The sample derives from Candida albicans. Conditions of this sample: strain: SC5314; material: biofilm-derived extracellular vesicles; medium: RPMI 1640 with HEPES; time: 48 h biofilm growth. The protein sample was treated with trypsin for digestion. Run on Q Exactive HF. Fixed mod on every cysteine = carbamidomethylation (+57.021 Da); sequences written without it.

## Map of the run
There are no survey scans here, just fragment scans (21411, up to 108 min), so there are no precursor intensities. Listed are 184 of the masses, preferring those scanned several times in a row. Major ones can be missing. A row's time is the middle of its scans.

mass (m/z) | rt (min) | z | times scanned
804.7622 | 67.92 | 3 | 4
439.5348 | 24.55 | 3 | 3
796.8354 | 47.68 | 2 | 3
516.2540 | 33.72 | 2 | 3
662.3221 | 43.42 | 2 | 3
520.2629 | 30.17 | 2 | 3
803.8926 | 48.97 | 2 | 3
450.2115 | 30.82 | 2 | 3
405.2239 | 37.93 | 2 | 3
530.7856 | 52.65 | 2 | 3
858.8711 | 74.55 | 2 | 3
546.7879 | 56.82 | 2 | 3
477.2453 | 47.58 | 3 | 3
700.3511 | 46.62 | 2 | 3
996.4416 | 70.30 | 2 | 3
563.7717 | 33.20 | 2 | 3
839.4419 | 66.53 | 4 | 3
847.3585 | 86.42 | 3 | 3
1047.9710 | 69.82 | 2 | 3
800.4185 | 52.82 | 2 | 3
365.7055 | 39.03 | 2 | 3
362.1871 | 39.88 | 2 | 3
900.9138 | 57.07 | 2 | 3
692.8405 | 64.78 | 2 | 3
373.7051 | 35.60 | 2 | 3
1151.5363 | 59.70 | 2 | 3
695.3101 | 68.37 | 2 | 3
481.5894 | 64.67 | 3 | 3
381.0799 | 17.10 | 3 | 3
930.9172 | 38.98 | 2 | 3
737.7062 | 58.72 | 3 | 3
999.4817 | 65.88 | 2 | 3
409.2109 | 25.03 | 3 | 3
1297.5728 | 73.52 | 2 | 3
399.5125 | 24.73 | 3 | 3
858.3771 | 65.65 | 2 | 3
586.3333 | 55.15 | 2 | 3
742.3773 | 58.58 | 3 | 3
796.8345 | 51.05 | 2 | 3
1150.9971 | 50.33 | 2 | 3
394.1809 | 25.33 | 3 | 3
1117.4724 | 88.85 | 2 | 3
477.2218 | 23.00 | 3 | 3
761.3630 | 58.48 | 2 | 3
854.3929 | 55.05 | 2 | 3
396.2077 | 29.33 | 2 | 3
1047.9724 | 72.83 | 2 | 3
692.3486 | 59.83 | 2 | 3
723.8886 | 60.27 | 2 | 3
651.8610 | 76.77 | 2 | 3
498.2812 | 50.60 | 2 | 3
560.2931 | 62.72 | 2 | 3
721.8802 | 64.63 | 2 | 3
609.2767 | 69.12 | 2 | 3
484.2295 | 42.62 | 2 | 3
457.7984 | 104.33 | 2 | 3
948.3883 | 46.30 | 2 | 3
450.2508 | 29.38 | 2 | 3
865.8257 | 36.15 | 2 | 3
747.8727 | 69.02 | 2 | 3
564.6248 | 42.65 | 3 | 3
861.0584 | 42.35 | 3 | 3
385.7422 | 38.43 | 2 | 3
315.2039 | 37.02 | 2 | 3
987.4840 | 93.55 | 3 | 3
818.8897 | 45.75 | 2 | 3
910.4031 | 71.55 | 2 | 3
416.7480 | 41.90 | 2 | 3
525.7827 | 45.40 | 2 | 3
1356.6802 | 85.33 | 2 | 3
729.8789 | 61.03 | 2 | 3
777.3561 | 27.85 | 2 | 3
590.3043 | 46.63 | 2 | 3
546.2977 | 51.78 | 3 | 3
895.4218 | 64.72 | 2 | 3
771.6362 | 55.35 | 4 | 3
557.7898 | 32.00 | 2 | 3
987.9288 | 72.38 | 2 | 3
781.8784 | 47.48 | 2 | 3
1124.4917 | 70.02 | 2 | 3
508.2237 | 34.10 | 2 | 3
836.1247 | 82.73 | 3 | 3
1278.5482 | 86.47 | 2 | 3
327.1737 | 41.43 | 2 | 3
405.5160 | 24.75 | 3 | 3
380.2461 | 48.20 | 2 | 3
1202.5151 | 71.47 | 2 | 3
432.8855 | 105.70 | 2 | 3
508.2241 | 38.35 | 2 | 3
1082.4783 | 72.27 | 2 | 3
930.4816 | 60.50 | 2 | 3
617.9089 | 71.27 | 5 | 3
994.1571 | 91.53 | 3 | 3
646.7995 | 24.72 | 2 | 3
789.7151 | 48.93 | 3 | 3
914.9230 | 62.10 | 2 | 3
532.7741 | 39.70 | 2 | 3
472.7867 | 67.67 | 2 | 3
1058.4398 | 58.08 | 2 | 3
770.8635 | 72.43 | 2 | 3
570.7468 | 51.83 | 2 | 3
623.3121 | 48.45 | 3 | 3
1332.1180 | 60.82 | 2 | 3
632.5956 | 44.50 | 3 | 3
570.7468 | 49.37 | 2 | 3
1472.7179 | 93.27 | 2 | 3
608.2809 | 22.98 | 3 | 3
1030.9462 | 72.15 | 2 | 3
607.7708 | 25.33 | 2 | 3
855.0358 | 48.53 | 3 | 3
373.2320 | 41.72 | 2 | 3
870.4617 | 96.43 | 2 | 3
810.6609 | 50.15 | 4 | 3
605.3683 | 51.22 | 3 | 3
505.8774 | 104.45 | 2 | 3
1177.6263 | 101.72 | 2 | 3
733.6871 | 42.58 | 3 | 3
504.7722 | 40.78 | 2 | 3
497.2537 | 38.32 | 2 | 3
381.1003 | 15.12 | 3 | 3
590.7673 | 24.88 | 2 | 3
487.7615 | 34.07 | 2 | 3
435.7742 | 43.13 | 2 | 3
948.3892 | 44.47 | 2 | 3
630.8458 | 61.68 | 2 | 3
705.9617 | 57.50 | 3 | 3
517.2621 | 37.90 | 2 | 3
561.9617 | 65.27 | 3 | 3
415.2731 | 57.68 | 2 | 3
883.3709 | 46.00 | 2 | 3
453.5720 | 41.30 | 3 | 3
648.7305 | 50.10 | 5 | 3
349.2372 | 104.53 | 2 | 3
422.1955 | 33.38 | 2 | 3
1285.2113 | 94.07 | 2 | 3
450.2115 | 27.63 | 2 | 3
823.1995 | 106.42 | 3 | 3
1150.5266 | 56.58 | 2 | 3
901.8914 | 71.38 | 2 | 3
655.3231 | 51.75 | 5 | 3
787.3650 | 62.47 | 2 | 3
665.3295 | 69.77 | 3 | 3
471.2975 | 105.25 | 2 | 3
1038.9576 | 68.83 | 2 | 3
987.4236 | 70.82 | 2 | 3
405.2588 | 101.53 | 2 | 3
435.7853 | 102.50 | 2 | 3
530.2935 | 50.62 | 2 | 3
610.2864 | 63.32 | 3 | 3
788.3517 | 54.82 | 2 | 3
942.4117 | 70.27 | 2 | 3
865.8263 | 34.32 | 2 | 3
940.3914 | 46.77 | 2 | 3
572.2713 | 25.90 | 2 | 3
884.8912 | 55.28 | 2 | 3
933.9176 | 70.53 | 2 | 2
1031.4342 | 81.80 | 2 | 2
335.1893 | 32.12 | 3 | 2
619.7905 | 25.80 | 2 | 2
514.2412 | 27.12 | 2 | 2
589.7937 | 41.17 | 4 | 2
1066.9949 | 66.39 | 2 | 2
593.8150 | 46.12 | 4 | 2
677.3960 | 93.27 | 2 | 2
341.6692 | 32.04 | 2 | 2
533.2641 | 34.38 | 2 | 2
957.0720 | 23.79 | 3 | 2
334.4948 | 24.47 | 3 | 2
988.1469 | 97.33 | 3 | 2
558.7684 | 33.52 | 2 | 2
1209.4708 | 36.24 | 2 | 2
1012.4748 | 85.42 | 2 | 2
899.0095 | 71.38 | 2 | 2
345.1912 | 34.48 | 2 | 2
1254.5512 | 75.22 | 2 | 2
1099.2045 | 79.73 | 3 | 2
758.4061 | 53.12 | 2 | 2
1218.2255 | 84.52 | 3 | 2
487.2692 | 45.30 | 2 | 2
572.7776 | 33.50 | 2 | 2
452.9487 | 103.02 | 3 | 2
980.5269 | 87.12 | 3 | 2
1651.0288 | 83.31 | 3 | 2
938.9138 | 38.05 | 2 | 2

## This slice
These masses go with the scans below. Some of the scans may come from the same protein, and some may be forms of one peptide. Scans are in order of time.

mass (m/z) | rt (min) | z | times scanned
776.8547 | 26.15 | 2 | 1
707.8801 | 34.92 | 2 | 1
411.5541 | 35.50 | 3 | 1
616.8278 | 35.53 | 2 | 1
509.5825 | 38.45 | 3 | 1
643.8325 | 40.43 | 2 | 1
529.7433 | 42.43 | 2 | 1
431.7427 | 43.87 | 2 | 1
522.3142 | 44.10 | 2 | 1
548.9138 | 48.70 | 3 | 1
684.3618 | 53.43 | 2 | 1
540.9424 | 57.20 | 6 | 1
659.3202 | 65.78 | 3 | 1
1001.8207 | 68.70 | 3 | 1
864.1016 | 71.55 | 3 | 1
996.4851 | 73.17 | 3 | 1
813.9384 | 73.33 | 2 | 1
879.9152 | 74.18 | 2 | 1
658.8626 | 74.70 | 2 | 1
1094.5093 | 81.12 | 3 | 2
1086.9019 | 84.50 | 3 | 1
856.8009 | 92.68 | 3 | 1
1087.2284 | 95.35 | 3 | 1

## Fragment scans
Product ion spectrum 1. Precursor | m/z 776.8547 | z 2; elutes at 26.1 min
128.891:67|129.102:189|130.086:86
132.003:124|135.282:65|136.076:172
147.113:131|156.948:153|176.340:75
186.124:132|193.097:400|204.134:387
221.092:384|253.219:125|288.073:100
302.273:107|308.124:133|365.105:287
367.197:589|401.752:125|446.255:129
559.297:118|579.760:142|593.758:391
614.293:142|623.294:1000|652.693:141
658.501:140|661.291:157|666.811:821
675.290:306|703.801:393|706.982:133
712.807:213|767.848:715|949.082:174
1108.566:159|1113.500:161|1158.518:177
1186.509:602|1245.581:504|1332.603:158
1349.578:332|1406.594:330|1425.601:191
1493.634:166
Candidates: unknown

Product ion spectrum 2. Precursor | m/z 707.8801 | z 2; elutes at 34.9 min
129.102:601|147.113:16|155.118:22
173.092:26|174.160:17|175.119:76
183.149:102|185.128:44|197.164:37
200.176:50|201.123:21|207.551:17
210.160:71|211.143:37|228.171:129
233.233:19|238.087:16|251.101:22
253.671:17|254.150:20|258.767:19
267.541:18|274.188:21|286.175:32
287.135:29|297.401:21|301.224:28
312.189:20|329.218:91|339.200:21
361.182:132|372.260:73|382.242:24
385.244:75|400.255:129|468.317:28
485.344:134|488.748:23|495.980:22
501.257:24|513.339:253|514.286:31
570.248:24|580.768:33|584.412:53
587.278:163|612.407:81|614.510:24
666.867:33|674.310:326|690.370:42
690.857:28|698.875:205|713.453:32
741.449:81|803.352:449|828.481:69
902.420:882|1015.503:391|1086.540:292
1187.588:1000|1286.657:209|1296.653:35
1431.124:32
Candidates:
#1 KVTAIVESPEGER: 0.99
From: Plasma membrane ATPase 1 (PMA1, P28877)
Interpreted peaks:
129.102:601 <?>|147.113:16 <?>|155.118:22 <?>
173.092:26 <int(TA)>|174.160:17 <?>|175.119:76 <y1>
183.149:102 <?>|185.128:44 <int(AI)>|197.164:37 <?>
200.176:50 <a2>|201.123:21 <int(VT)>|207.551:17 <?>
210.160:71 <b2-H2O>|211.143:37 <b2-NH3>|228.171:129 <b2>
233.233:19 <?>|238.087:16 <?>|251.101:22 <?>
253.671:17 <?>|254.150:20 <?>|258.767:19 <?>
267.541:18 <?>|274.188:21 <?>|286.175:32 <int(TAI)>
287.135:29 <y2-NH3>|297.401:21 <?>|301.224:28 <a3>
312.189:20 <b3-NH3>|329.218:91 <b3>|339.200:21 <?>
361.182:132 <y3>|372.260:73 <a4>|382.242:24 <b4-H2O>
385.244:75 <int(VTAI)>|400.255:129 <b4>|468.317:28 <?>
485.344:134 <a5>|488.748:23 <?>|495.980:22 <?>
501.257:24 <?>|513.339:253 <b5>|514.286:31 <?>
570.248:24 <y5-NH3>|580.768:33 <?>|584.412:53 <a6>
587.278:163 <y5>|612.407:81 <b6>|614.510:24 <?>
666.867:33 <?>|674.310:326 <y6>|690.370:42 <?>
690.857:28 <?>|698.875:205 <precursor-H2O^2>|713.453:32 <a7>
741.449:81 <b7>|803.352:449 <y7>|828.481:69 <b8>
902.420:882 <y8>|1015.503:391 <y9>|1086.540:292 <y10>
1187.588:1000 <y11>|1286.657:209 <y12>|1296.653:35 <?>
1431.124:32 <?>

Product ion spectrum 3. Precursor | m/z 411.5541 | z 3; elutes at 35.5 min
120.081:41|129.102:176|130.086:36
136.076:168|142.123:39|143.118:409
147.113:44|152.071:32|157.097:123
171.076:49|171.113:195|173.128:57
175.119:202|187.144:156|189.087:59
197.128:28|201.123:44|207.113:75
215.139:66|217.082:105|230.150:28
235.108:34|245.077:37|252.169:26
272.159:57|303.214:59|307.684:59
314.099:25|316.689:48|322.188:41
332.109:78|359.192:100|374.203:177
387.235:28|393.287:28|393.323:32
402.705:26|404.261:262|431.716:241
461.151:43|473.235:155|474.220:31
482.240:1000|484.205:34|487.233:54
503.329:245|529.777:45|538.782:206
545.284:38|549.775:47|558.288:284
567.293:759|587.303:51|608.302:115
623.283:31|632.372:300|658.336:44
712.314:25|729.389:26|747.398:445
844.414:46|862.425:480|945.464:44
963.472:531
Candidates:
#1 VGLTDDEVTKR: 0.99
From: Plasma membrane ATPase 1 (PMA1, P28877)
Interpreted peaks:
120.081:41 <?>|129.102:176 <a2>|130.086:36 <?>
136.076:168 <?>|142.123:39 <?>|143.118:409 <int(GL-CO)>
147.113:44 <?>|152.071:32 <?>|157.097:123 <b2>
171.076:49 <?>|171.113:195 <int(GL)>|173.128:57 <int(VT-CO)>
175.119:202 <y1>|187.144:156 <int(LT-CO)>|189.087:59 <int(TD-CO)>
197.128:28 <int(LT-H2O)>|201.123:44 <int(VT)>|207.113:75 <?>
215.139:66 <int(LT)>|217.082:105 <int(TD)>|230.150:28 <int(TK)>
235.108:34 <?>|245.077:37 <int(DE)>|252.169:26 <y4^2>
272.159:57 <int(GLT)>|303.214:59 <y2>|307.684:59 <y5-H2O^2>
314.099:25 <int(TDD-H2O)>|316.689:48 <y5^2>|322.188:41 <?>
332.109:78 <int(TDD)>|359.192:100 <?>|374.203:177 <y6^2>
387.235:28 <y3-NH3>|393.287:28 <?>|393.323:32 <?>
402.705:26 <?>|404.261:262 <y3>|431.716:241 <y7^2>
461.151:43 <int(TDDE)>|473.235:155 <y8-H2O^2>|474.220:31 <?>
482.240:1000 <y8^2>|484.205:34 <?>|487.233:54 <?>
503.329:245 <y4>|529.777:45 <b10^2>|538.782:206 <y9^2>
545.284:38 <?>|549.775:47 <?>|558.288:284 <y10-H2O^2>
567.293:759 <y10^2>|587.303:51 <?>|608.302:115 <?>
623.283:31 <?>|632.372:300 <y5>|658.336:44 <?>
712.314:25 <b7-H2O>|729.389:26 <y6-H2O>|747.398:445 <y6>
844.414:46 <y7-H2O>|862.425:480 <y7>|945.464:44 <y8-H2O>
963.472:531 <y8>

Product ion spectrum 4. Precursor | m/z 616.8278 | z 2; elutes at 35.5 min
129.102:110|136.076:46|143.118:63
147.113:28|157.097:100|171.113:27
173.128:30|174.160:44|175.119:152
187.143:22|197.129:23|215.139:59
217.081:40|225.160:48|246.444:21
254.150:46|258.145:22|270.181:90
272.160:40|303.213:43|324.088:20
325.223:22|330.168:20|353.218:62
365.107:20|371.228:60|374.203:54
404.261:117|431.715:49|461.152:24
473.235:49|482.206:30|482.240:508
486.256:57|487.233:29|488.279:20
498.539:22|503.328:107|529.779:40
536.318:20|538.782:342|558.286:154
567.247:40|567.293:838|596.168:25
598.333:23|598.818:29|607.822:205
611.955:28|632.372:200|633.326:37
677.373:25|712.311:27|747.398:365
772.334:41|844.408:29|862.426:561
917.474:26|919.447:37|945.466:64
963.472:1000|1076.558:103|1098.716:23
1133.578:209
The same neutral mass as scan 3, at another charge and at about the same time. Recurring here: that scan's y6, y6^2, y7, y7^2, y8, y8^2, y9^2 and y10^2.
Candidates:
#1 VGLTDDEVTKR: 0.99
From: Plasma membrane ATPase 1 (PMA1, P28877)
Interpreted peaks:
129.102:110 <a2>|136.076:46 <?>|143.118:63 <int(GL-CO)>
147.113:28 <?>|157.097:100 <b2>|171.113:27 <int(GL)>
173.128:30 <?>|174.160:44 <?>|175.119:152 <y1>
187.143:22 <int(LT-CO)>|197.129:23 <int(LT-H2O)>|215.139:59 <int(LT)>
217.081:40 <int(TD)>|225.160:48 <?>|246.444:21 <?>
254.150:46 <int(GLT-H2O)>|258.145:22 <?>|270.181:90 <b3>
272.160:40 <int(GLT)>|303.213:43 <y2>|324.088:20 <?>
325.223:22 <?>|330.168:20 <int(LTD)>|353.218:62 <b4-H2O>
365.107:20 <?>|371.228:60 <b4>|374.203:54 <y6^2>
404.261:117 <y3>|431.715:49 <y7^2>|461.152:24 <int(TDDE)>
473.235:49 <y8-H2O^2>|482.206:30 <?>|482.240:508 <y8^2>
486.256:57 <b5>|487.233:29 <?>|488.279:20 <?>
498.539:22 <?>|503.328:107 <y4>|529.779:40 <?>
536.318:20 <?>|538.782:342 <y9^2>|558.286:154 <y10-H2O^2>
567.247:40 <?>|567.293:838 <y10^2>|596.168:25 <?>
598.333:23 <?>|598.818:29 <?>|607.822:205 <precursor-H2O^2>
611.955:28 <?>|632.372:200 <y5>|633.326:37 <?>
677.373:25 <?>|712.311:27 <b7-H2O>|747.398:365 <y6>
772.334:41 <?>|844.408:29 <y7-H2O>|862.426:561 <y7>
917.474:26 <?>|919.447:37 <?>|945.466:64 <y8-H2O>
963.472:1000 <y8>|1076.558:103 <y9>|1098.716:23 <?>
1133.578:209 <y10>

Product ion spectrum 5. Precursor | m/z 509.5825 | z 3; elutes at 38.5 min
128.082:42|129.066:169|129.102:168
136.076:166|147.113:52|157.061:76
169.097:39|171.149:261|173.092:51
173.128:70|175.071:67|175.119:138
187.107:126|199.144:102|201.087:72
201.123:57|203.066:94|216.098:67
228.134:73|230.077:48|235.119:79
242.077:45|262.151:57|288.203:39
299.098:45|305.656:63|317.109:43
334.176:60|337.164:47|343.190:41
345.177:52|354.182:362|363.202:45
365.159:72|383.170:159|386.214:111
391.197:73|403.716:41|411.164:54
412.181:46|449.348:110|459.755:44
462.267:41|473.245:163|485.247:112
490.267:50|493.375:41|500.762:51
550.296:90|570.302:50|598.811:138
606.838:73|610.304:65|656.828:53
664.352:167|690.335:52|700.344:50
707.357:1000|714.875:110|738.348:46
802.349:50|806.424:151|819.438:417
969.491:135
Candidates:
#1 GASDGGLYVPHSPNR: 0.99
From: Large ribosomal subunit protein uL18 (RPL5, Q5AGZ7)
Interpreted peaks:
128.082:42 <?>|129.066:169 <b2>|129.102:168 <?>
136.076:166 <imm Y>|147.113:52 <?>|157.061:76 <?>
169.097:39 <?>|171.149:261 <?>|173.092:51 <?>
173.128:70 <?>|175.071:67 <int(SD-CO)>|175.119:138 <y1>
187.107:126 <?>|199.144:102 <?>|201.087:72 <?>
201.123:57 <?>|203.066:94 <int(SD)>|216.098:67 <b3>
228.134:73 <int(GGL)>|230.077:48 <int(DGG)>|235.119:79 <int(PH)>
242.077:45 <?>|262.151:57 <?>|288.203:39 <?>
299.098:45 <?>|305.656:63 <y5^2>|317.109:43 <int(SDGG)>
334.176:60 <int(GLY)>|337.164:47 <?>|343.190:41 <?>
345.177:52 <y6-H2O^2>|354.182:362 <y6^2>|363.202:45 <?>
365.159:72 <?>|383.170:159 <?>|386.214:111 <y3>
391.197:73 <int(GGLY)>|403.716:41 <y7^2>|411.164:54 <?>
412.181:46 <?>|449.348:110 <?>|459.755:44 <?>
462.267:41 <?>|473.245:163 <y4>|485.247:112 <y8^2>
490.267:50 <?>|493.375:41 <?>|500.762:51 <?>
550.296:90 <?>|570.302:50 <y10^2>|598.811:138 <y11^2>
606.838:73 <?>|610.304:65 <y5>|656.828:53 <?>
664.352:167 <?>|690.335:52 <y6-NH3>|700.344:50 <?>
707.357:1000 <y6>|714.875:110 <?>|738.348:46 <?>
802.349:50 <?>|806.424:151 <y7>|819.438:417 <?>
969.491:135 <y8>

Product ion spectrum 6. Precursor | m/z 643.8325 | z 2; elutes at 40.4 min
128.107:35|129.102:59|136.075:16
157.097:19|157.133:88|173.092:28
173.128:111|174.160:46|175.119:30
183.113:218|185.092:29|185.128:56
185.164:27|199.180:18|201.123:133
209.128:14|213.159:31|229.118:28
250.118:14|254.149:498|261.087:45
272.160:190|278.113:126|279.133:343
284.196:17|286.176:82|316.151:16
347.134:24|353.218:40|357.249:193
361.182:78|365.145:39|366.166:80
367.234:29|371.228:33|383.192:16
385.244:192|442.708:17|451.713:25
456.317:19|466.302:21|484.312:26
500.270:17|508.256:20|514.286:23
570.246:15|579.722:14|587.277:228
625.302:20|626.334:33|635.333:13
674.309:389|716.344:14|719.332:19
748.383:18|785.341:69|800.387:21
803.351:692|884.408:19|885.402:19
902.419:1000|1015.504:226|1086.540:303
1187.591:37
Compared with scan 2, this peptide measures about 128.10 Da lighter. Shared peaks include scan 2's y3, y5, y6, y7, y8, y9, y10 and y11. Moved by the same mass: that scan's b3 to 201.123 (b2 here), b4 to 272.160 (b3 here), b5 to 385.244 (b4 here), b6 to 484.312 (b5 here).
Candidates:
#1 VTAIVESPEGER: 0.99
From: Plasma membrane ATPase 1 (PMA1, P28877)
Interpreted peaks:
128.107:35 <?>|129.102:59 <?>|136.075:16 <?>
157.097:19 <int(SP-CO)>|157.133:88 <int(AI-CO)>|173.092:28 <int(TA)>
173.128:111 <a2>|174.160:46 <?>|175.119:30 <y1>
183.113:218 <b2-H2O>|185.092:29 <int(SP)>|185.128:56 <int(AI)>
185.164:27 <int(IV-CO)>|199.180:18 <?>|201.123:133 <b2>
209.128:14 <?>|213.159:31 <int(IV)>|229.118:28 <int(VE)>
250.118:14 <?>|254.149:498 <b3-H2O>|261.087:45 <?>
272.160:190 <b3>|278.113:126 <?>|279.133:343 <?>
284.196:17 <int(AIV)>|286.176:82 <int(TAI)>|316.151:16 <int(VES)>
347.134:24 <?>|353.218:40 <?>|357.249:193 <a4>
361.182:78 <y3>|365.145:39 <?>|366.166:80 <?>
367.234:29 <b4-H2O>|371.228:33 <?>|383.192:16 <?>
385.244:192 <b4>|442.708:17 <y8-H2O^2>|451.713:25 <y8^2>
456.317:19 <a5>|466.302:21 <b5-H2O>|484.312:26 <b5>
500.270:17 <?>|508.256:20 <y9^2>|514.286:23 <?>
570.246:15 <y5-NH3>|579.722:14 <?>|587.277:228 <y5>
625.302:20 <?>|626.334:33 <?>|635.333:13 <?>
674.309:389 <y6>|716.344:14 <?>|719.332:19 <?>
748.383:18 <?>|785.341:69 <y7-H2O>|800.387:21 <?>
803.351:692 <y7>|884.408:19 <y8-H2O>|885.402:19 <?>
902.419:1000 <y8>|1015.504:226 <y9>|1086.540:303 <y10>
1187.591:37 <y11>

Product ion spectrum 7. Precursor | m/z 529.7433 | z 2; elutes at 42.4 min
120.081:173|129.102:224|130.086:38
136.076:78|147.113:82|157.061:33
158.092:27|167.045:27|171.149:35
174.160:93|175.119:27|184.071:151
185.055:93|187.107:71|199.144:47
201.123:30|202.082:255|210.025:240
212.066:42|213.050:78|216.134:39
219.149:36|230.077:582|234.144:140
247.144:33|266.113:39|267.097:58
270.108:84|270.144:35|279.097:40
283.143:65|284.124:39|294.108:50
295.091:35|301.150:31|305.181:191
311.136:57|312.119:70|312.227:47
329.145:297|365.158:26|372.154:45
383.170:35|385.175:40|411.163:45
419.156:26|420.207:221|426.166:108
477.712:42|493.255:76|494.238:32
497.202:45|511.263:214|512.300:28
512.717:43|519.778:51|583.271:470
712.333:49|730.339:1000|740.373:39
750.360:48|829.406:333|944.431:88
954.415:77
Candidates:
#1 NDVFYDASK: 0.99
From: Oxysterol-binding protein (OSH4, A0A1D8PHG1)
Interpreted peaks:
120.081:173 <imm F>|129.102:224 <y1-H2O>|130.086:38 <y1-NH3>
136.076:78 <imm Y>|147.113:82 <y1>|157.061:33 <?>
158.092:27 <?>|167.045:27 <?>|171.149:35 <?>
174.160:93 <?>|175.119:27 <?>|184.071:151 <?>
185.055:93 <?>|187.107:71 <?>|199.144:47 <?>
201.123:30 <?>|202.082:255 <a2>|210.025:240 <?>
212.066:42 <b2-H2O>|213.050:78 <b2-NH3>|216.134:39 <y2-H2O>
219.149:36 <int(VF-CO)>|230.077:582 <b2>|234.144:140 <y2>
247.144:33 <int(VF)>|266.113:39 <?>|267.097:58 <?>
270.108:84 <?>|270.144:35 <?>|279.097:40 <int(YD)>
283.143:65 <?>|284.124:39 <?>|294.108:50 <?>
295.091:35 <?>|301.150:31 <a3>|305.181:191 <y3>
311.136:57 <b3-H2O>|312.119:70 <b3-NH3>|312.227:47 <?>
329.145:297 <b3>|365.158:26 <?>|372.154:45 <?>
383.170:35 <?>|385.175:40 <?>|411.163:45 <?>
419.156:26 <?>|420.207:221 <y4>|426.166:108 <int(FYD)>
477.712:42 <?>|493.255:76 <?>|494.238:32 <?>
497.202:45 <int(FYDA)>|511.263:214 <?>|512.300:28 <?>
512.717:43 <?>|519.778:51 <?>|583.271:470 <y5>
712.333:49 <y6-H2O>|730.339:1000 <y6>|740.373:39 <?>
750.360:48 <?>|829.406:333 <y7>|944.431:88 <y8>
954.415:77 <?>

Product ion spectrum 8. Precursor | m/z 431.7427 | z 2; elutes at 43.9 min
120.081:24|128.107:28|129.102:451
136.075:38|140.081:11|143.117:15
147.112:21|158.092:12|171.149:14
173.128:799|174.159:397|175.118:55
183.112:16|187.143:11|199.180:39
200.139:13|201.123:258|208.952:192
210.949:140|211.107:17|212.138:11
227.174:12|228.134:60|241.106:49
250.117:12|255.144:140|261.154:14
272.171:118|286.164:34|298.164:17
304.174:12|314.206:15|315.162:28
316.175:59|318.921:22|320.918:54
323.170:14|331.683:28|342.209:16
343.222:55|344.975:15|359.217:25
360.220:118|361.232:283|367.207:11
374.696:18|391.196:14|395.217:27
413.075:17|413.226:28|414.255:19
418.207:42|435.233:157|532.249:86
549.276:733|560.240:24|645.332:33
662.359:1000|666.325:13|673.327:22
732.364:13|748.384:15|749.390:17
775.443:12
Candidates:
#1 SLINYPR: 0.99
From: Plasma membrane ATPase 1 (PMA1, P28877)
Interpreted peaks:
120.081:24 <?>|128.107:28 <?>|129.102:451 <?>
136.075:38 <imm Y>|140.081:11 <?>|143.117:15 <?>
147.112:21 <?>|158.092:12 <y1-NH3>|171.149:14 <?>
173.128:799 <a2>|174.159:397 <?>|175.118:55 <y1>
183.112:16 <b2-H2O>|187.143:11 <?>|199.180:39 <int(LI-CO)>
200.139:13 <int(IN-CO)>|201.123:258 <b2>|208.952:192 <?>
210.949:140 <?>|211.107:17 <?>|212.138:11 <?>
227.174:12 <int(LI)>|228.134:60 <int(IN)>|241.106:49 <?>
250.117:12 <?>|255.144:140 <y2-NH3>|261.154:14 <?>
272.171:118 <y2>|286.164:34 <?>|298.164:17 <?>
304.174:12 <?>|314.206:15 <b3>|315.162:28 <?>
316.175:59 <?>|318.921:22 <?>|320.918:54 <?>
323.170:14 <y5-NH3^2>|331.683:28 <y5^2>|342.209:16 <?>
343.222:55 <?>|344.975:15 <?>|359.217:25 <?>
360.220:118 <?>|361.232:283 <?>|367.207:11 <?>
374.696:18 <?>|391.196:14 <int(INY)>|395.217:27 <?>
413.075:17 <?>|413.226:28 <?>|414.255:19 <?>
418.207:42 <y3-NH3>|435.233:157 <y3>|532.249:86 <y4-NH3>
549.276:733 <y4>|560.240:24 <?>|645.332:33 <y5-NH3>
662.359:1000 <y5>|666.325:13 <?>|673.327:22 <?>
732.364:13 <?>|748.384:15 <?>|749.390:17 <?>
775.443:12 <y6>

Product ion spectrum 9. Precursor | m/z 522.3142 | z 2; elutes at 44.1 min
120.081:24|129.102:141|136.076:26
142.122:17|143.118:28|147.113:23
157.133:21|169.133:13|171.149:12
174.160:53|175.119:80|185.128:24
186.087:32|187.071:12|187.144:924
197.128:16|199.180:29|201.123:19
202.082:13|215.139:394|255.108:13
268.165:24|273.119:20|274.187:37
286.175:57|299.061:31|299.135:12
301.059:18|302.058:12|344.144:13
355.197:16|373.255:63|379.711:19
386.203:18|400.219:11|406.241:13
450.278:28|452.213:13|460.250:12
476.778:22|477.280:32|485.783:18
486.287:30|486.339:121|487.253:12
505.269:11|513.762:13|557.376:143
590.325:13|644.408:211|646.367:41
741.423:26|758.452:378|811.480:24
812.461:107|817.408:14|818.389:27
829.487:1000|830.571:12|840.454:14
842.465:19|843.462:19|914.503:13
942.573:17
Candidates:
#1 TLANSALVVR: 0.99
From: Plasma membrane ATPase 1 (PMA1, P28877)
Interpreted peaks:
120.081:24 <?>|129.102:141 <?>|136.076:26 <?>
142.122:17 <?>|143.118:28 <?>|147.113:23 <?>
157.133:21 <int(LA-CO)>|169.133:13 <?>|171.149:12 <?>
174.160:53 <?>|175.119:80 <y1>|185.128:24 <int(LA)>
186.087:32 <int(AN)>|187.071:12 <?>|187.144:924 <a2>
197.128:16 <b2-H2O>|199.180:29 <?>|201.123:19 <?>
202.082:13 <int(NS)>|215.139:394 <b2>|255.108:13 <int(ANS-H2O)>
268.165:24 <b3-H2O>|273.119:20 <int(ANS)>|274.187:37 <y2>
286.175:57 <b3>|299.061:31 <?>|299.135:12 <?>
301.059:18 <?>|302.058:12 <?>|344.144:13 <?>
355.197:16 <?>|373.255:63 <y3>|379.711:19 <?>
386.203:18 <int(LANS)>|400.219:11 <b4>|406.241:13 <y8-H2O^2>
450.278:28 <?>|452.213:13 <?>|460.250:12 <?>
476.778:22 <?>|477.280:32 <?>|485.783:18 <?>
486.287:30 <?>|486.339:121 <y4>|487.253:12 <b5>
505.269:11 <?>|513.762:13 <?>|557.376:143 <y5>
590.325:13 <?>|644.408:211 <y6>|646.367:41 <?>
741.423:26 <y7-NH3>|758.452:378 <y7>|811.480:24 <y8-H2O>
812.461:107 <y8-NH3>|817.408:14 <?>|818.389:27 <?>
829.487:1000 <y8>|830.571:12 <?>|840.454:14 <?>
842.465:19 <?>|843.462:19 <?>|914.503:13 <?>
942.573:17 <y9>

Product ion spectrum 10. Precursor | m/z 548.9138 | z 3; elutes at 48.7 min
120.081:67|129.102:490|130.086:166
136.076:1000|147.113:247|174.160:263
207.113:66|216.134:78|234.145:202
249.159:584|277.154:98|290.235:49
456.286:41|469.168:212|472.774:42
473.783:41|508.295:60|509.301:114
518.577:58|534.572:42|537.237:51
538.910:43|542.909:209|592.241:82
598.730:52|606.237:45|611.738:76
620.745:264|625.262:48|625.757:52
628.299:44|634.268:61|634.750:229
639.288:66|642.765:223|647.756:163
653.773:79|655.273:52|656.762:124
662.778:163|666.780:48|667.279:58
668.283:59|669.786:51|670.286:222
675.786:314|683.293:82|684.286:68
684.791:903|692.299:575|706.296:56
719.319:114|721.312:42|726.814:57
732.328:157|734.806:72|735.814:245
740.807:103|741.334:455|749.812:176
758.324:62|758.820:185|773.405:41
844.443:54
Candidates: not identified

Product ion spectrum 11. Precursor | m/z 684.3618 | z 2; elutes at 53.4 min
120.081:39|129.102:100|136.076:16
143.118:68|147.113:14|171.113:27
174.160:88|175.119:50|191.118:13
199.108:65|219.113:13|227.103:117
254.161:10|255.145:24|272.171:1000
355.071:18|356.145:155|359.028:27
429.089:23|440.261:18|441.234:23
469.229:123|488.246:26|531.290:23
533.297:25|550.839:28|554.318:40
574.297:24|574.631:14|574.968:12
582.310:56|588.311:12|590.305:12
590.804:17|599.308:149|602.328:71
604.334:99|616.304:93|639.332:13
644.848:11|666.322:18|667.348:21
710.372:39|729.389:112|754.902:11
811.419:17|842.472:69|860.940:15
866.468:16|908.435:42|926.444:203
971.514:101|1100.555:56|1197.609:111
Candidates:
#1 AVPEELLQTDPR: 0.99
From: Plasma membrane ATPase 1 (PMA1, P28877)
Interpreted peaks:
120.081:39 <?>|129.102:100 <?>|136.076:16 <?>
143.118:68 <a2>|147.113:14 <?>|171.113:27 <b2>
174.160:88 <?>|175.119:50 <y1>|191.118:13 <?>
199.108:65 <int(PE-CO)>|219.113:13 <?>|227.103:117 <int(PE)>
254.161:10 <y2-H2O>|255.145:24 <y2-NH3>|272.171:1000 <y2>
355.071:18 <?>|356.145:155 <int(PEE)>|359.028:27 <?>
429.089:23 <?>|440.261:18 <?>|441.234:23 <?>
469.229:123 <int(PEEL)>|488.246:26 <y4>|531.290:23 <?>
533.297:25 <?>|550.839:28 <?>|554.318:40 <?>
574.297:24 <?>|574.631:14 <?>|574.968:12 <?>
582.310:56 <int(PEELL)>|588.311:12 <?>|590.305:12 <y10-H2O^2>
590.804:17 <y10-H2O^2 isotope>|599.308:149 <y10^2>|602.328:71 <?>
604.334:99 <?>|616.304:93 <y5>|639.332:13 <b6>
644.848:11 <?>|666.322:18 <?>|667.348:21 <?>
710.372:39 <int(PEELLQ)>|729.389:112 <y6>|754.902:11 <?>
811.419:17 <?>|842.472:69 <y7>|860.940:15 <?>
866.468:16 <?>|908.435:42 <?>|926.444:203 <?>
971.514:101 <y8>|1100.555:56 <y9>|1197.609:111 <y10>

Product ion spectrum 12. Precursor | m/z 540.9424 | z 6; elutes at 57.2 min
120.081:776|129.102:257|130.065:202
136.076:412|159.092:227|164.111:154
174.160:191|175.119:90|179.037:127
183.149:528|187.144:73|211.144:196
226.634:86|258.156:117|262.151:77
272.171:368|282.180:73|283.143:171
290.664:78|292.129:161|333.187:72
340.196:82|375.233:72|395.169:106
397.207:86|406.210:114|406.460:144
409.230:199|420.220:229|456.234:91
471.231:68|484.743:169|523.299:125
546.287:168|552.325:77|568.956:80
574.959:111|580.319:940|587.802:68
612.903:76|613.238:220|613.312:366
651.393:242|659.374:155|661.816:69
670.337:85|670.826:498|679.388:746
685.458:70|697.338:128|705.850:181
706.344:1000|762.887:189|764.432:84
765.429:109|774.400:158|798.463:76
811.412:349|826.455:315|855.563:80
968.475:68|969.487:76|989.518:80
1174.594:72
Candidates: no peptide assigned

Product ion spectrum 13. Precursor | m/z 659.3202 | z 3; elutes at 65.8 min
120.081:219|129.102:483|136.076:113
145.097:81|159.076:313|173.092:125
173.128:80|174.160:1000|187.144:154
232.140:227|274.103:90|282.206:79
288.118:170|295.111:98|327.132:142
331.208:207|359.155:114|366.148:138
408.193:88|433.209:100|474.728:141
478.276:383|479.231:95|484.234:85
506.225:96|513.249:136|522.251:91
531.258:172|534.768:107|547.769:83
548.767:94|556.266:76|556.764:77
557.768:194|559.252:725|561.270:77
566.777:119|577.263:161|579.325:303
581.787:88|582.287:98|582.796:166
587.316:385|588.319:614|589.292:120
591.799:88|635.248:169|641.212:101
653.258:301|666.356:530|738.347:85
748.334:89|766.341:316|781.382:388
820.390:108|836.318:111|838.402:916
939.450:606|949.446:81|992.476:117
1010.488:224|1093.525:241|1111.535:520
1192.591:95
Candidates:
#1 TGEAFM(+15.99)IVTATGDSTFVGR: 0.99
From: Plasma membrane ATPase 1 (PMA1, P28877)
Interpreted peaks:
120.081:219 <imm F>|129.102:483 <?>|136.076:113 <?>
145.097:81 <int(TA-CO)>|159.076:313 <b2>|173.092:125 <int(TA)>
173.128:80 <?>|174.160:1000 <?>|187.144:154 <?>
232.140:227 <y2>|274.103:90 <int(TGD)>|282.206:79 <?>
288.118:170 <b3>|295.111:98 <int(FM(+15.99))>|327.132:142 <?>
331.208:207 <y3>|359.155:114 <b4>|366.148:138 <int(AFM(+15.99))>
408.193:88 <int(FM(+15.99)I)>|433.209:100 <?>|474.728:141 <?>
478.276:383 <y4>|479.231:95 <int(AFM(+15.99)I)>|484.234:85 <?>
506.225:96 <b5>|513.249:136 <?>|522.251:91 <?>
531.258:172 <?>|534.768:107 <?>|547.769:83 <?>
548.767:94 <?>|556.266:76 <y11^2>|556.764:77 <y11^2 isotope>
557.768:194 <?>|559.252:725 <?>|561.270:77 <?>
566.777:119 <?>|577.263:161 <?>|579.325:303 <y5>
581.787:88 <?>|582.287:98 <?>|582.796:166 <?>
587.316:385 <?>|588.319:614 <?>|589.292:120 <?>
591.799:88 <?>|635.248:169 <b6-H2O>|641.212:101 <?>
653.258:301 <b6>|666.356:530 <y6>|738.347:85 <a7>
748.334:89 <b7-H2O>|766.341:316 <b7>|781.382:388 <y7>
820.390:108 <y8-H2O>|836.318:111 <?>|838.402:916 <y8>
939.450:606 <y9>|949.446:81 <?>|992.476:117 <y10-H2O>
1010.488:224 <y10>|1093.525:241 <y11-H2O>|1111.535:520 <y11>
1192.591:95 <y12-H2O>

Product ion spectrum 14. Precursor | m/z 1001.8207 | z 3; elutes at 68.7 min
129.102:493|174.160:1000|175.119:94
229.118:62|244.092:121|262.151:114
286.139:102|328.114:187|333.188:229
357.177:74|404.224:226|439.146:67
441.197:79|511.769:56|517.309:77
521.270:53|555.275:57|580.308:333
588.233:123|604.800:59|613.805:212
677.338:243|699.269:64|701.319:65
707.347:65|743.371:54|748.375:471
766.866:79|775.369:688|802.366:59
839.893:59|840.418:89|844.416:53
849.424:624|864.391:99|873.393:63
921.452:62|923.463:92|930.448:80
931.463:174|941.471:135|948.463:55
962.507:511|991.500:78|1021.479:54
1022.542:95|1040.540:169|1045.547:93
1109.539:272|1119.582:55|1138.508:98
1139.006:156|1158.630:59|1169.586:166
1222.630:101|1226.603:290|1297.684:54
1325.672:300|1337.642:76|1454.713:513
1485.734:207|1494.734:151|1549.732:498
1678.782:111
Candidates:
#1 LSLHEPYTVEGVEPDDLM(+15.99)LTACLAASR: 0.99
From: Plasma membrane ATPase 1 (PMA1, P28877)
Interpreted peaks:
129.102:493 <?>|174.160:1000 <?>|175.119:94 <y1>
229.118:62 <int(VE)>|244.092:121 <?>|262.151:114 <y2>
286.139:102 <int(VEG)>|328.114:187 <int(PDD)>|333.188:229 <y3>
357.177:74 <?>|404.224:226 <y4>|439.146:67 <?>
441.197:79 <int(VEPD)>|511.769:56 <b9-H2O^2>|517.309:77 <y5>
521.270:53 <?>|555.275:57 <y10^2>|580.308:333 <b5>
588.233:123 <int(PDDLM(+15.99))>|604.800:59 <b11-H2O^2>|613.805:212 <b11^2>
677.338:243 <y6>|699.269:64 <?>|701.319:65 <int(PDDLM(+15.99)L)>
707.347:65 <?>|743.371:54 <y14-CH4SO^2>|748.375:471 <y7>
766.866:79 <?>|775.369:688 <y14^2>|802.366:59 <?>
839.893:59 <y15^2>|840.418:89 <b7>|844.416:53 <?>
849.424:624 <y8>|864.391:99 <?>|873.393:63 <?>
921.452:62 <?>|923.463:92 <b8-H2O>|930.448:80 <?>
931.463:174 <?>|941.471:135 <b8>|948.463:55 <?>
962.507:511 <y9>|991.500:78 <?>|1021.479:54 <b18^2>
1022.542:95 <?>|1040.540:169 <b9>|1045.547:93 <y10-CH4SO>
1109.539:272 <y10>|1119.582:55 <?>|1138.508:98 <?>
1139.006:156 <?>|1158.630:59 <y11-CH4SO>|1169.586:166 <b10>
1222.630:101 <y11>|1226.603:290 <b11>|1297.684:54 <a12>
1325.672:300 <b12>|1337.642:76 <y12>|1454.713:513 <b13>
1485.734:207 <y14-CH4SO>|1494.734:151 <?>|1549.732:498 <y14>
1678.782:111 <y15>

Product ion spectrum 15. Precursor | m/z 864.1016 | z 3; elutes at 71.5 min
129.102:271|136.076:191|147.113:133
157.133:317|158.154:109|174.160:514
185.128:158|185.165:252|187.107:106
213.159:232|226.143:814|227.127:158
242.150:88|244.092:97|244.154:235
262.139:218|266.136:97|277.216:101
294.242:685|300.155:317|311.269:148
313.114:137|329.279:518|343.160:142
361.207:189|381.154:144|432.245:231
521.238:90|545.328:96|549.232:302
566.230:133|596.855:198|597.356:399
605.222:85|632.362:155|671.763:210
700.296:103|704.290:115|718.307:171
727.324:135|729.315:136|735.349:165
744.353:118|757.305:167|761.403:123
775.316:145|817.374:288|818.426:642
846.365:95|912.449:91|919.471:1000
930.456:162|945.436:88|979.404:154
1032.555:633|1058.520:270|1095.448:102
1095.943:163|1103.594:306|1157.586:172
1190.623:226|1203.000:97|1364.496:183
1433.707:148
Candidates:
#1 IVSEDCLLQVDQSAITGESLAVDK: 0.99
From: Plasma membrane ATPase 1 (PMA1, P28877)
Interpreted peaks:
129.102:271 <y1-H2O>|136.076:191 <?>|147.113:133 <y1>
157.133:317 <?>|158.154:109 <?>|174.160:514 <?>
185.128:158 <?>|185.165:252 <a2>|187.107:106 <?>
213.159:232 <b2>|226.143:814 <?>|227.127:158 <?>
242.150:88 <?>|244.092:97 <?>|244.154:235 <?>
262.139:218 <y2>|266.136:97 <?>|277.216:101 <?>
294.242:685 <?>|300.155:317 <?>|311.269:148 <?>
313.114:137 <?>|329.279:518 <?>|343.160:142 <int(QVD)>
361.207:189 <y3>|381.154:144 <?>|432.245:231 <y4>
521.238:90 <?>|545.328:96 <y5>|549.232:302 <?>
566.230:133 <?>|596.855:198 <?>|597.356:399 <?>
605.222:85 <?>|632.362:155 <y6>|671.763:210 <?>
700.296:103 <?>|704.290:115 <b6>|718.307:171 <?>
727.324:135 <?>|729.315:136 <?>|735.349:165 <?>
744.353:118 <?>|757.305:167 <?>|761.403:123 <y7>
775.316:145 <?>|817.374:288 <b7>|818.426:642 <y8>
846.365:95 <?>|912.449:91 <b8-H2O>|919.471:1000 <y9>
930.456:162 <b8>|945.436:88 <?>|979.404:154 <?>
1032.555:633 <y10>|1058.520:270 <b9>|1095.448:102 <?>
1095.943:163 <?>|1103.594:306 <y11>|1157.586:172 <b10>
1190.623:226 <y12>|1203.000:97 <?>|1364.496:183 <?>
1433.707:148 <y14>

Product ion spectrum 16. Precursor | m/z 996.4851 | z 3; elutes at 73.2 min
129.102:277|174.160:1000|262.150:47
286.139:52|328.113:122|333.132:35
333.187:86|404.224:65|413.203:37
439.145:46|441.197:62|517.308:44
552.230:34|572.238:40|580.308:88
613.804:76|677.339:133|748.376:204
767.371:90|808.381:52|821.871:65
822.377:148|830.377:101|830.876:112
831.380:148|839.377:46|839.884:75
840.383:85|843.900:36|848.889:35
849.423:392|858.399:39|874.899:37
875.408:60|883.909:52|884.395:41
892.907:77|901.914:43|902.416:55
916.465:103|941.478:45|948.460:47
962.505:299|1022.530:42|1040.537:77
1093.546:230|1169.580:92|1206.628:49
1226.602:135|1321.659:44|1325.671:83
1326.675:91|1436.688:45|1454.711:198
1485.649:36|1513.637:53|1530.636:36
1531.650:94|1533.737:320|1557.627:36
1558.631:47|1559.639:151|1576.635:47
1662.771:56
Relative to scan 14, this peptide measures about 16.01 Da lighter. The peaks in common include that scan's y2, y3, y4, y5, y6, y7, y8 and y9. Moved by the same mass, divided by the ion's charge: that scan's y10 to 1093.546, y11 to 1206.628, y12 to 1321.659, y14 to 1533.737, y14^2 to 767.371.
Candidates:
#1 LSLHEPYTVEGVEPDDLMLTACLAASR: 0.99
From: Plasma membrane ATPase 1 (PMA1, P28877)
Interpreted peaks:
129.102:277 <?>|174.160:1000 <?>|262.150:47 <y2>
286.139:52 <int(VEG)>|328.113:122 <int(PDD)>|333.132:35 <?>
333.187:86 <y3>|404.224:65 <y4>|413.203:37 <?>
439.145:46 <?>|441.197:62 <int(VEPD)>|517.308:44 <y5>
552.230:34 <?>|572.238:40 <int(PDDLM)>|580.308:88 <b5>
613.804:76 <b11^2>|677.339:133 <y6>|748.376:204 <y7>
767.371:90 <y14^2>|808.381:52 <?>|821.871:65 <?>
822.377:148 <?>|830.377:101 <?>|830.876:112 <?>
831.380:148 <?>|839.377:46 <?>|839.884:75 <?>
840.383:85 <?>|843.900:36 <?>|848.889:35 <?>
849.423:392 <y8>|858.399:39 <?>|874.899:37 <?>
875.408:60 <?>|883.909:52 <?>|884.395:41 <?>
892.907:77 <?>|901.914:43 <?>|902.416:55 <?>
916.465:103 <?>|941.478:45 <b8>|948.460:47 <?>
962.505:299 <y9>|1022.530:42 <b9-H2O>|1040.537:77 <b9>
1093.546:230 <y10>|1169.580:92 <b10>|1206.628:49 <y11>
1226.602:135 <b11>|1321.659:44 <y12>|1325.671:83 <b12>
1326.675:91 <b12 isotope>|1436.688:45 <y13>|1454.711:198 <b13>
1485.649:36 <?>|1513.637:53 <?>|1530.636:36 <?>
1531.650:94 <?>|1533.737:320 <y14>|1557.627:36 <?>
1558.631:47 <?>|1559.639:151 <?>|1576.635:47 <?>
1662.771:56 <y15>

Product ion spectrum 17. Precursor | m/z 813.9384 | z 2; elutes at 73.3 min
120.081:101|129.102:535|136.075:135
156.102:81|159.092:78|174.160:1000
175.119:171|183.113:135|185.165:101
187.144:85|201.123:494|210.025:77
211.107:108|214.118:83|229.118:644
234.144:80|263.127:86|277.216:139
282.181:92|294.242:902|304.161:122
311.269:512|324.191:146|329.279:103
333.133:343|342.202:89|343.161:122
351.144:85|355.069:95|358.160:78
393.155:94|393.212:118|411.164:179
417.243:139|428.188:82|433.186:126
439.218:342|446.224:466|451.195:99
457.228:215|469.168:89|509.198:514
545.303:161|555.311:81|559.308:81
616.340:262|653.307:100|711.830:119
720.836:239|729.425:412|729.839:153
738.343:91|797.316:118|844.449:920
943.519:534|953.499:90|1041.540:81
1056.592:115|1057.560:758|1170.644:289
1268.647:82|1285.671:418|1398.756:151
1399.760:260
Candidates:
#1 EVLDLNVDLAQIER: 0.99
From: Antisense-enhancing sequence 1 (CAALFM_C603320WA, A0A1D8PQ54)
Interpreted peaks:
120.081:101 <?>|129.102:535 <?>|136.075:135 <?>
156.102:81 <?>|159.092:78 <?>|174.160:1000 <?>
175.119:171 <y1>|183.113:135 <?>|185.165:101 <?>
187.144:85 <?>|201.123:494 <a2>|210.025:77 <?>
211.107:108 <b2-H2O>|214.118:83 <int(NV)>|229.118:644 <b2>
234.144:80 <?>|263.127:86 <?>|277.216:139 <?>
282.181:92 <?>|294.242:902 <?>|304.161:122 <y2>
311.269:512 <?>|324.191:146 <b3-H2O>|329.279:103 <?>
333.133:343 <?>|342.202:89 <b3>|343.161:122 <int(DLN)>
351.144:85 <?>|355.069:95 <?>|358.160:78 <?>
393.155:94 <?>|393.212:118 <?>|411.164:179 <?>
417.243:139 <y3>|428.188:82 <?>|433.186:126 <?>
439.218:342 <b4-H2O>|446.224:466 <?>|451.195:99 <?>
457.228:215 <b4>|469.168:89 <?>|509.198:514 <?>
545.303:161 <y4>|555.311:81 <?>|559.308:81 <?>
616.340:262 <y5>|653.307:100 <?>|711.830:119 <?>
720.836:239 <?>|729.425:412 <y6>|729.839:153 <?>
738.343:91 <?>|797.316:118 <?>|844.449:920 <y7>
943.519:534 <y8>|953.499:90 <?>|1041.540:81 <?>
1056.592:115 <?>|1057.560:758 <y9>|1170.644:289 <y10>
1268.647:82 <y11-NH3>|1285.671:418 <y11>|1398.756:151 <y12>
1399.760:260 <?>

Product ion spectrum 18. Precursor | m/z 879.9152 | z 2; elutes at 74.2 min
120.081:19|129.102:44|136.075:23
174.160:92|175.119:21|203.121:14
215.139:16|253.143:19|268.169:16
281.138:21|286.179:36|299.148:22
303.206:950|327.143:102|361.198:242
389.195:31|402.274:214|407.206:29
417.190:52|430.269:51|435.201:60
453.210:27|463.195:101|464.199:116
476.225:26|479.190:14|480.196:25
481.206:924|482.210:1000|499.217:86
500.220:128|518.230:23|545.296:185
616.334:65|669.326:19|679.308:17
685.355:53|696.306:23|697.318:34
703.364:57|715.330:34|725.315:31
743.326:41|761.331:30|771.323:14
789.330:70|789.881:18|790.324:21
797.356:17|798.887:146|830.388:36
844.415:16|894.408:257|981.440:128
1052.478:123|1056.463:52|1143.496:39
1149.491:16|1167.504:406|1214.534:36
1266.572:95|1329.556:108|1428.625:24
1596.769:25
Candidates: no reliable match

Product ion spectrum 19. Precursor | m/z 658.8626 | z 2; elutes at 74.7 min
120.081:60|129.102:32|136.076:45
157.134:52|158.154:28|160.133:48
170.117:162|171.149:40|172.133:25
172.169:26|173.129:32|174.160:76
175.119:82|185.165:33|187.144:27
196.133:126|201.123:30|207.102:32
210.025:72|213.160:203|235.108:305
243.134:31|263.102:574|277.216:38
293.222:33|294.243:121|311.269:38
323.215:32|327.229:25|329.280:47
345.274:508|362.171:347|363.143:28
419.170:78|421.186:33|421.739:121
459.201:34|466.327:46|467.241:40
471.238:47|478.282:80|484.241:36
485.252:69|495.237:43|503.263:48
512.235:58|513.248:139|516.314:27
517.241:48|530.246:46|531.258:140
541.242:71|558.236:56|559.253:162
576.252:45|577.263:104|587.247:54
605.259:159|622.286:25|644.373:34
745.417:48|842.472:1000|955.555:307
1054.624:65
Candidates:
#1 DFVLPTQIIDR: 0.99
From: S-methyl-5'-thioadenosine phosphorylase (MEU1, Q59ST1)
Interpreted peaks:
120.081:60 <imm F>|129.102:32 <?>|136.076:45 <?>
157.134:52 <?>|158.154:28 <?>|160.133:48 <?>
170.117:162 <?>|171.149:40 <?>|172.133:25 <?>
172.169:26 <?>|173.129:32 <?>|174.160:76 <?>
175.119:82 <y1>|185.165:33 <int(VL-CO)>|187.144:27 <?>
196.133:126 <?>|201.123:30 <?>|207.102:32 <?>
210.025:72 <?>|213.160:203 <int(VL)>|235.108:305 <a2>
243.134:31 <?>|263.102:574 <b2>|277.216:38 <?>
293.222:33 <?>|294.243:121 <?>|311.269:38 <?>
323.215:32 <?>|327.229:25 <?>|329.280:47 <?>
345.274:508 <?>|362.171:347 <b3>|363.143:28 <?>
419.170:78 <?>|421.186:33 <?>|421.739:121 <y7^2>
459.201:34 <?>|466.327:46 <?>|467.241:40 <?>
471.238:47 <?>|478.282:80 <y8^2>|484.241:36 <?>
485.252:69 <?>|495.237:43 <?>|503.263:48 <?>
512.235:58 <?>|513.248:139 <?>|516.314:27 <y4>
517.241:48 <?>|530.246:46 <?>|531.258:140 <?>
541.242:71 <?>|558.236:56 <?>|559.253:162 <?>
576.252:45 <?>|577.263:104 <?>|587.247:54 <?>
605.259:159 <?>|622.286:25 <?>|644.373:34 <y5>
745.417:48 <y6>|842.472:1000 <y7>|955.555:307 <y8>
1054.624:65 <y9>

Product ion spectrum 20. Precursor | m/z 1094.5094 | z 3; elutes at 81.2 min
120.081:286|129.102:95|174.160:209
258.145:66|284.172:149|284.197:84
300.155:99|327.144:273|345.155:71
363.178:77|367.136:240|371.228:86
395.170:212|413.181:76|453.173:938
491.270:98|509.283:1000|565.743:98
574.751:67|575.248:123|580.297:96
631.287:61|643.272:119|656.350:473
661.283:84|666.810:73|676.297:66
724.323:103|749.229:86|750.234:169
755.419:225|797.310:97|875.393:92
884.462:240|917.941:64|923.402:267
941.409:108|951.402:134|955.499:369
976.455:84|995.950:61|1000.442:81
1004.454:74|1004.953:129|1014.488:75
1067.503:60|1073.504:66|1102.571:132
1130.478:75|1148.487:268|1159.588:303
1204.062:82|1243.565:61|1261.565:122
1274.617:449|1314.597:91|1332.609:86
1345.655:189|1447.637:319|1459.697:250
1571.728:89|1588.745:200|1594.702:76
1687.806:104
Candidates:
#1 LGLSGGGDM(+15.99)AGSEIADFVENADGFAEVFPQHK: 0.99
From: a variant or close relative of Plasma membrane ATPase 1 (PMA1, P28877)
Interpreted peaks:
120.081:286 <imm F>|129.102:95 <y1-H2O>|174.160:209 <?>
258.145:66 <int(GLS)>|284.172:149 <y2>|284.197:84 <b3>
300.155:99 <int(IAD)>|327.144:273 <?>|345.155:71 <?>
363.178:77 <int(PQH)>|367.136:240 <?>|371.228:86 <b4>
395.170:212 <?>|413.181:76 <?>|453.173:938 <?>
491.270:98 <y4-H2O>|509.283:1000 <y4>|565.743:98 <?>
574.751:67 <?>|575.248:123 <?>|580.297:96 <y10^2>
631.287:61 <?>|643.272:119 <?>|656.350:473 <y5>
661.283:84 <?>|666.810:73 <?>|676.297:66 <?>
724.323:103 <?>|749.229:86 <?>|750.234:169 <?>
755.419:225 <y6>|797.310:97 <?>|875.393:92 <b10>
884.462:240 <y7>|917.941:64 <y16^2>|923.402:267 <?>
941.409:108 <?>|951.402:134 <?>|955.499:369 <y8>
976.455:84 <?>|995.950:61 <?>|1000.442:81 <?>
1004.454:74 <?>|1004.953:129 <?>|1014.488:75 <?>
1067.503:60 <?>|1073.504:66 <?>|1102.571:132 <y9>
1130.478:75 <b13-H2O>|1148.487:268 <b13>|1159.588:303 <y10>
1204.062:82 <y22^2>|1243.565:61 <b14-H2O>|1261.565:122 <b14>
1274.617:449 <y11>|1314.597:91 <b15-H2O>|1332.609:86 <b15>
1345.655:189 <y12>|1447.637:319 <b16>|1459.697:250 <y13>
1571.728:89 <?>|1588.745:200 <y14>|1594.702:76 <b17>
1687.806:104 <y15>

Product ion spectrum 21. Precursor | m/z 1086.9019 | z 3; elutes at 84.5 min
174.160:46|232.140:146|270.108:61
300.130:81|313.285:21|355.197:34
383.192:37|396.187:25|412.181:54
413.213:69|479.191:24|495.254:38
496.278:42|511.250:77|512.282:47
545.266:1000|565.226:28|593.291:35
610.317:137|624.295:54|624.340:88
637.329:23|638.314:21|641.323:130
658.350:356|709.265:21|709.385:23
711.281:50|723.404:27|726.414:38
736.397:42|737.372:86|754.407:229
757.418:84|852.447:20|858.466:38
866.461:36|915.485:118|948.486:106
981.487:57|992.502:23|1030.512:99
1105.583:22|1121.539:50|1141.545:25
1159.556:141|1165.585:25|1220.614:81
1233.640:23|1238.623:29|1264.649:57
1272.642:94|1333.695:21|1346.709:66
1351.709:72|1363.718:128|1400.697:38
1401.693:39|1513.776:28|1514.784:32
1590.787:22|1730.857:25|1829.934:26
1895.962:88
Candidates:
#1 NGQLVEIPANEVVPGDILQLEDGTVIPTDGR: 0.99
From: Plasma membrane ATPase 1 (PMA1, P28877)
Interpreted peaks:
174.160:46 <?>|232.140:146 <y2>|270.108:61 <int(PGD)>
300.130:81 <b3>|313.285:21 <?>|355.197:34 <?>
383.192:37 <int(PGDI)>|396.187:25 <b4-NH3>|412.181:54 <int(PANE)>
413.213:69 <b4>|479.191:24 <?>|495.254:38 <b5-NH3>
496.278:42 <int(PGDIL)>|511.250:77 <int(PANEV)>|512.282:47 <b5>
545.266:1000 <y5>|565.226:28 <?>|593.291:35 <?>
610.317:137 <int(PANEVV)>|624.295:54 <b6-NH3>|624.340:88 <?>
637.329:23 <?>|638.314:21 <?>|641.323:130 <b6>
658.350:356 <y6>|709.265:21 <?>|709.385:23 <?>
711.281:50 <?>|723.404:27 <?>|726.414:38 <a7>
736.397:42 <b7-H2O>|737.372:86 <?>|754.407:229 <b7>
757.418:84 <y7>|852.447:20 <?>|858.466:38 <y8>
866.461:36 <?>|915.485:118 <y9>|948.486:106 <y18^2>
981.487:57 <?>|992.502:23 <?>|1030.512:99 <y10>
1105.583:22 <?>|1121.539:50 <?>|1141.545:25 <y11-H2O>
1159.556:141 <y11>|1165.585:25 <b11>|1220.614:81 <?>
1233.640:23 <?>|1238.623:29 <?>|1264.649:57 <b12>
1272.642:94 <y12>|1333.695:21 <?>|1346.709:66 <?>
1351.709:72 <?>|1363.718:128 <b13>|1400.697:38 <y13>
1401.693:39 <y13 isotope>|1513.776:28 <y14>|1514.784:32 <y14 isotope>
1590.787:22 <?>|1730.857:25 <?>|1829.934:26 <?>
1895.962:88 <y18>

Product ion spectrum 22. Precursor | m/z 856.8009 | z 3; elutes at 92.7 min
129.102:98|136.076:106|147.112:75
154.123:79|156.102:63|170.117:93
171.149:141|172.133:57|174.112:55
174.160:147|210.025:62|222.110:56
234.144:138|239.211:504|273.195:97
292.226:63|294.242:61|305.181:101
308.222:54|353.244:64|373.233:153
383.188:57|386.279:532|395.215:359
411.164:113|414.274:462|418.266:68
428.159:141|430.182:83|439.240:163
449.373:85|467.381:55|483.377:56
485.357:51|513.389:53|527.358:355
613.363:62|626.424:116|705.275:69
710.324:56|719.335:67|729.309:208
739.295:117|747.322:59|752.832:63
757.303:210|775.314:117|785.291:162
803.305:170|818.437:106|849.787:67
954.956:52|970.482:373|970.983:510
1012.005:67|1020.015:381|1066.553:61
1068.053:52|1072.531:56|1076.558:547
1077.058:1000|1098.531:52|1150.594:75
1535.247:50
Candidates: none found

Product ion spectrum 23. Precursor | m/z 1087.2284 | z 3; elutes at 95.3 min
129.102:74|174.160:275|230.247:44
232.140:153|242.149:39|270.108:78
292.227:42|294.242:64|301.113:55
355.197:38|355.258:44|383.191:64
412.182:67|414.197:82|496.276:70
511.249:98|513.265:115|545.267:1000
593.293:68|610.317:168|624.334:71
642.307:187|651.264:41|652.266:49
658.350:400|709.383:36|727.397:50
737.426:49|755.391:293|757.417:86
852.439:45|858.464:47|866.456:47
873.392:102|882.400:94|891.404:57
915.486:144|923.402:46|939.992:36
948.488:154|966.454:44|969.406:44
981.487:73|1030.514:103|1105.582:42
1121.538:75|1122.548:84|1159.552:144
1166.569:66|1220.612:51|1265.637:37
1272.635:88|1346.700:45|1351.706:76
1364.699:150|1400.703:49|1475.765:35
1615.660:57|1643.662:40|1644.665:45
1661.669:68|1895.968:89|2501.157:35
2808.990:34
Against scan 21, this peptide measures about 0.98 Da heavier. The peaks in common include scan 21's y8, y9, y10, y11, y12, y13, y18 and y18^2. Moved by the same mass: scan 21's b3 to 301.113, b4 to 414.197, b5 to 513.265, b6 to 642.307, b7 to 755.391.
Candidates:
#1 N(+0.98)GQLVEIPANEVVPGDILQLEDGTVIPTDGR: 0.98
From: Plasma membrane ATPase 1 (PMA1, P28877)
Interpreted peaks:
129.102:74 <?>|174.160:275 <?>|230.247:44 <?>
232.140:153 <y2>|242.149:39 <int(QL)>|270.108:78 <int(PGD)>
292.227:42 <?>|294.242:64 <?>|301.113:55 <b3>
355.197:38 <?>|355.258:44 <?>|383.191:64 <int(PGDI)>
412.182:67 <int(PANE)>|414.197:82 <b4>|496.276:70 <int(PGDIL)>
511.249:98 <int(PANEV)>|513.265:115 <b5>|545.267:1000 <y5>
593.293:68 <?>|610.317:168 <int(PANEVV)>|624.334:71 <int(PGDILQ)>
642.307:187 <b6>|651.264:41 <?>|652.266:49 <?>
658.350:400 <y6>|709.383:36 <?>|727.397:50 <a7>
737.426:49 <?>|755.391:293 <b7>|757.417:86 <y7>
852.439:45 <b8>|858.464:47 <y8>|866.456:47 <?>
873.392:102 <?>|882.400:94 <?>|891.404:57 <?>
915.486:144 <y9>|923.402:46 <?>|939.992:36 <?>
948.488:154 <y18^2>|966.454:44 <?>|969.406:44 <?>
981.487:73 <?>|1030.514:103 <y10>|1105.582:42 <?>
1121.538:75 <?>|1122.548:84 <?>|1159.552:144 <y11>
1166.569:66 <b11>|1220.612:51 <?>|1265.637:37 <b12>
1272.635:88 <y12>|1346.700:45 <b13-H2O>|1351.706:76 <?>
1364.699:150 <b13>|1400.703:49 <y13>|1475.765:35 <?>
1615.660:57 <?>|1643.662:40 <?>|1644.665:45 <?>
1661.669:68 <?>|1895.968:89 <y18>|2501.157:35 <?>
2808.990:34 <?>

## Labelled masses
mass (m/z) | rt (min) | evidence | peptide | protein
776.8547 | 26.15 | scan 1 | unassigned | -
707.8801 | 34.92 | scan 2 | KVTAIVESPEGER | PMA1
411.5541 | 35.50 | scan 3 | VGLTDDEVTKR | PMA1
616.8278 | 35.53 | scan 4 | VGLTDDEVTKR | PMA1
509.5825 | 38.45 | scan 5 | GASDGGLYVPHSPNR | RPL5
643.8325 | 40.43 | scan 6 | VTAIVESPEGER | PMA1
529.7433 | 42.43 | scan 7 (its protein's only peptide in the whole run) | NDVFYDASK | OSH4 (rests on one peptide)
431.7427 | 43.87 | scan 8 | SLINYPR | PMA1
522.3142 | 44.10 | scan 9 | TLANSALVVR | PMA1
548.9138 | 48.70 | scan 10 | unassigned | -
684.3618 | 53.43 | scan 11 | AVPEELLQTDPR | PMA1
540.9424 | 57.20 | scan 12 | unassigned | -
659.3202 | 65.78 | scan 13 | TGEAFM(+15.99)IVTATGDSTFVGR | PMA1
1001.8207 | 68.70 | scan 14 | LSLHEPYTVEGVEPDDLM(+15.99)LTACLAASR | PMA1
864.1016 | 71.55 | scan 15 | IVSEDCLLQVDQSAITGESLAVDK | PMA1
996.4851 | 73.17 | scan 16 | LSLHEPYTVEGVEPDDLMLTACLAASR | PMA1
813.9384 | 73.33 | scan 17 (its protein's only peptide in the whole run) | EVLDLNVDLAQIER | Antisense-enhancing sequence 1 (A0A1D8PQ54) (rests on one peptide)
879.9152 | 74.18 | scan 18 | unassigned | -
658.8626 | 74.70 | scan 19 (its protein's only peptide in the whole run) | DFVLPTQIIDR | MEU1 (rests on one peptide)
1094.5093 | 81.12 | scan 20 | LGLSGGGDM(+15.99)AGSEIADFVENADGFAEVFPQHK | a variant or close relative of PMA1
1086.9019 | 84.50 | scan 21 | NGQLVEIPANEVVPGDILQLEDGTVIPTDGR | PMA1
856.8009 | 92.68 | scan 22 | unassigned | -
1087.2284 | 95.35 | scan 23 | N(+0.98)GQLVEIPANEVVPGDILQLEDGTVIPTDGR | PMA1

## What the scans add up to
- Scans 2, 3, 4, 6, 8, 9, 11, 13, 14, 15, 16, 20, 21 and 23: 11 peptides of Plasma membrane ATPase 1 (PMA1, P28877) or of its close relatives.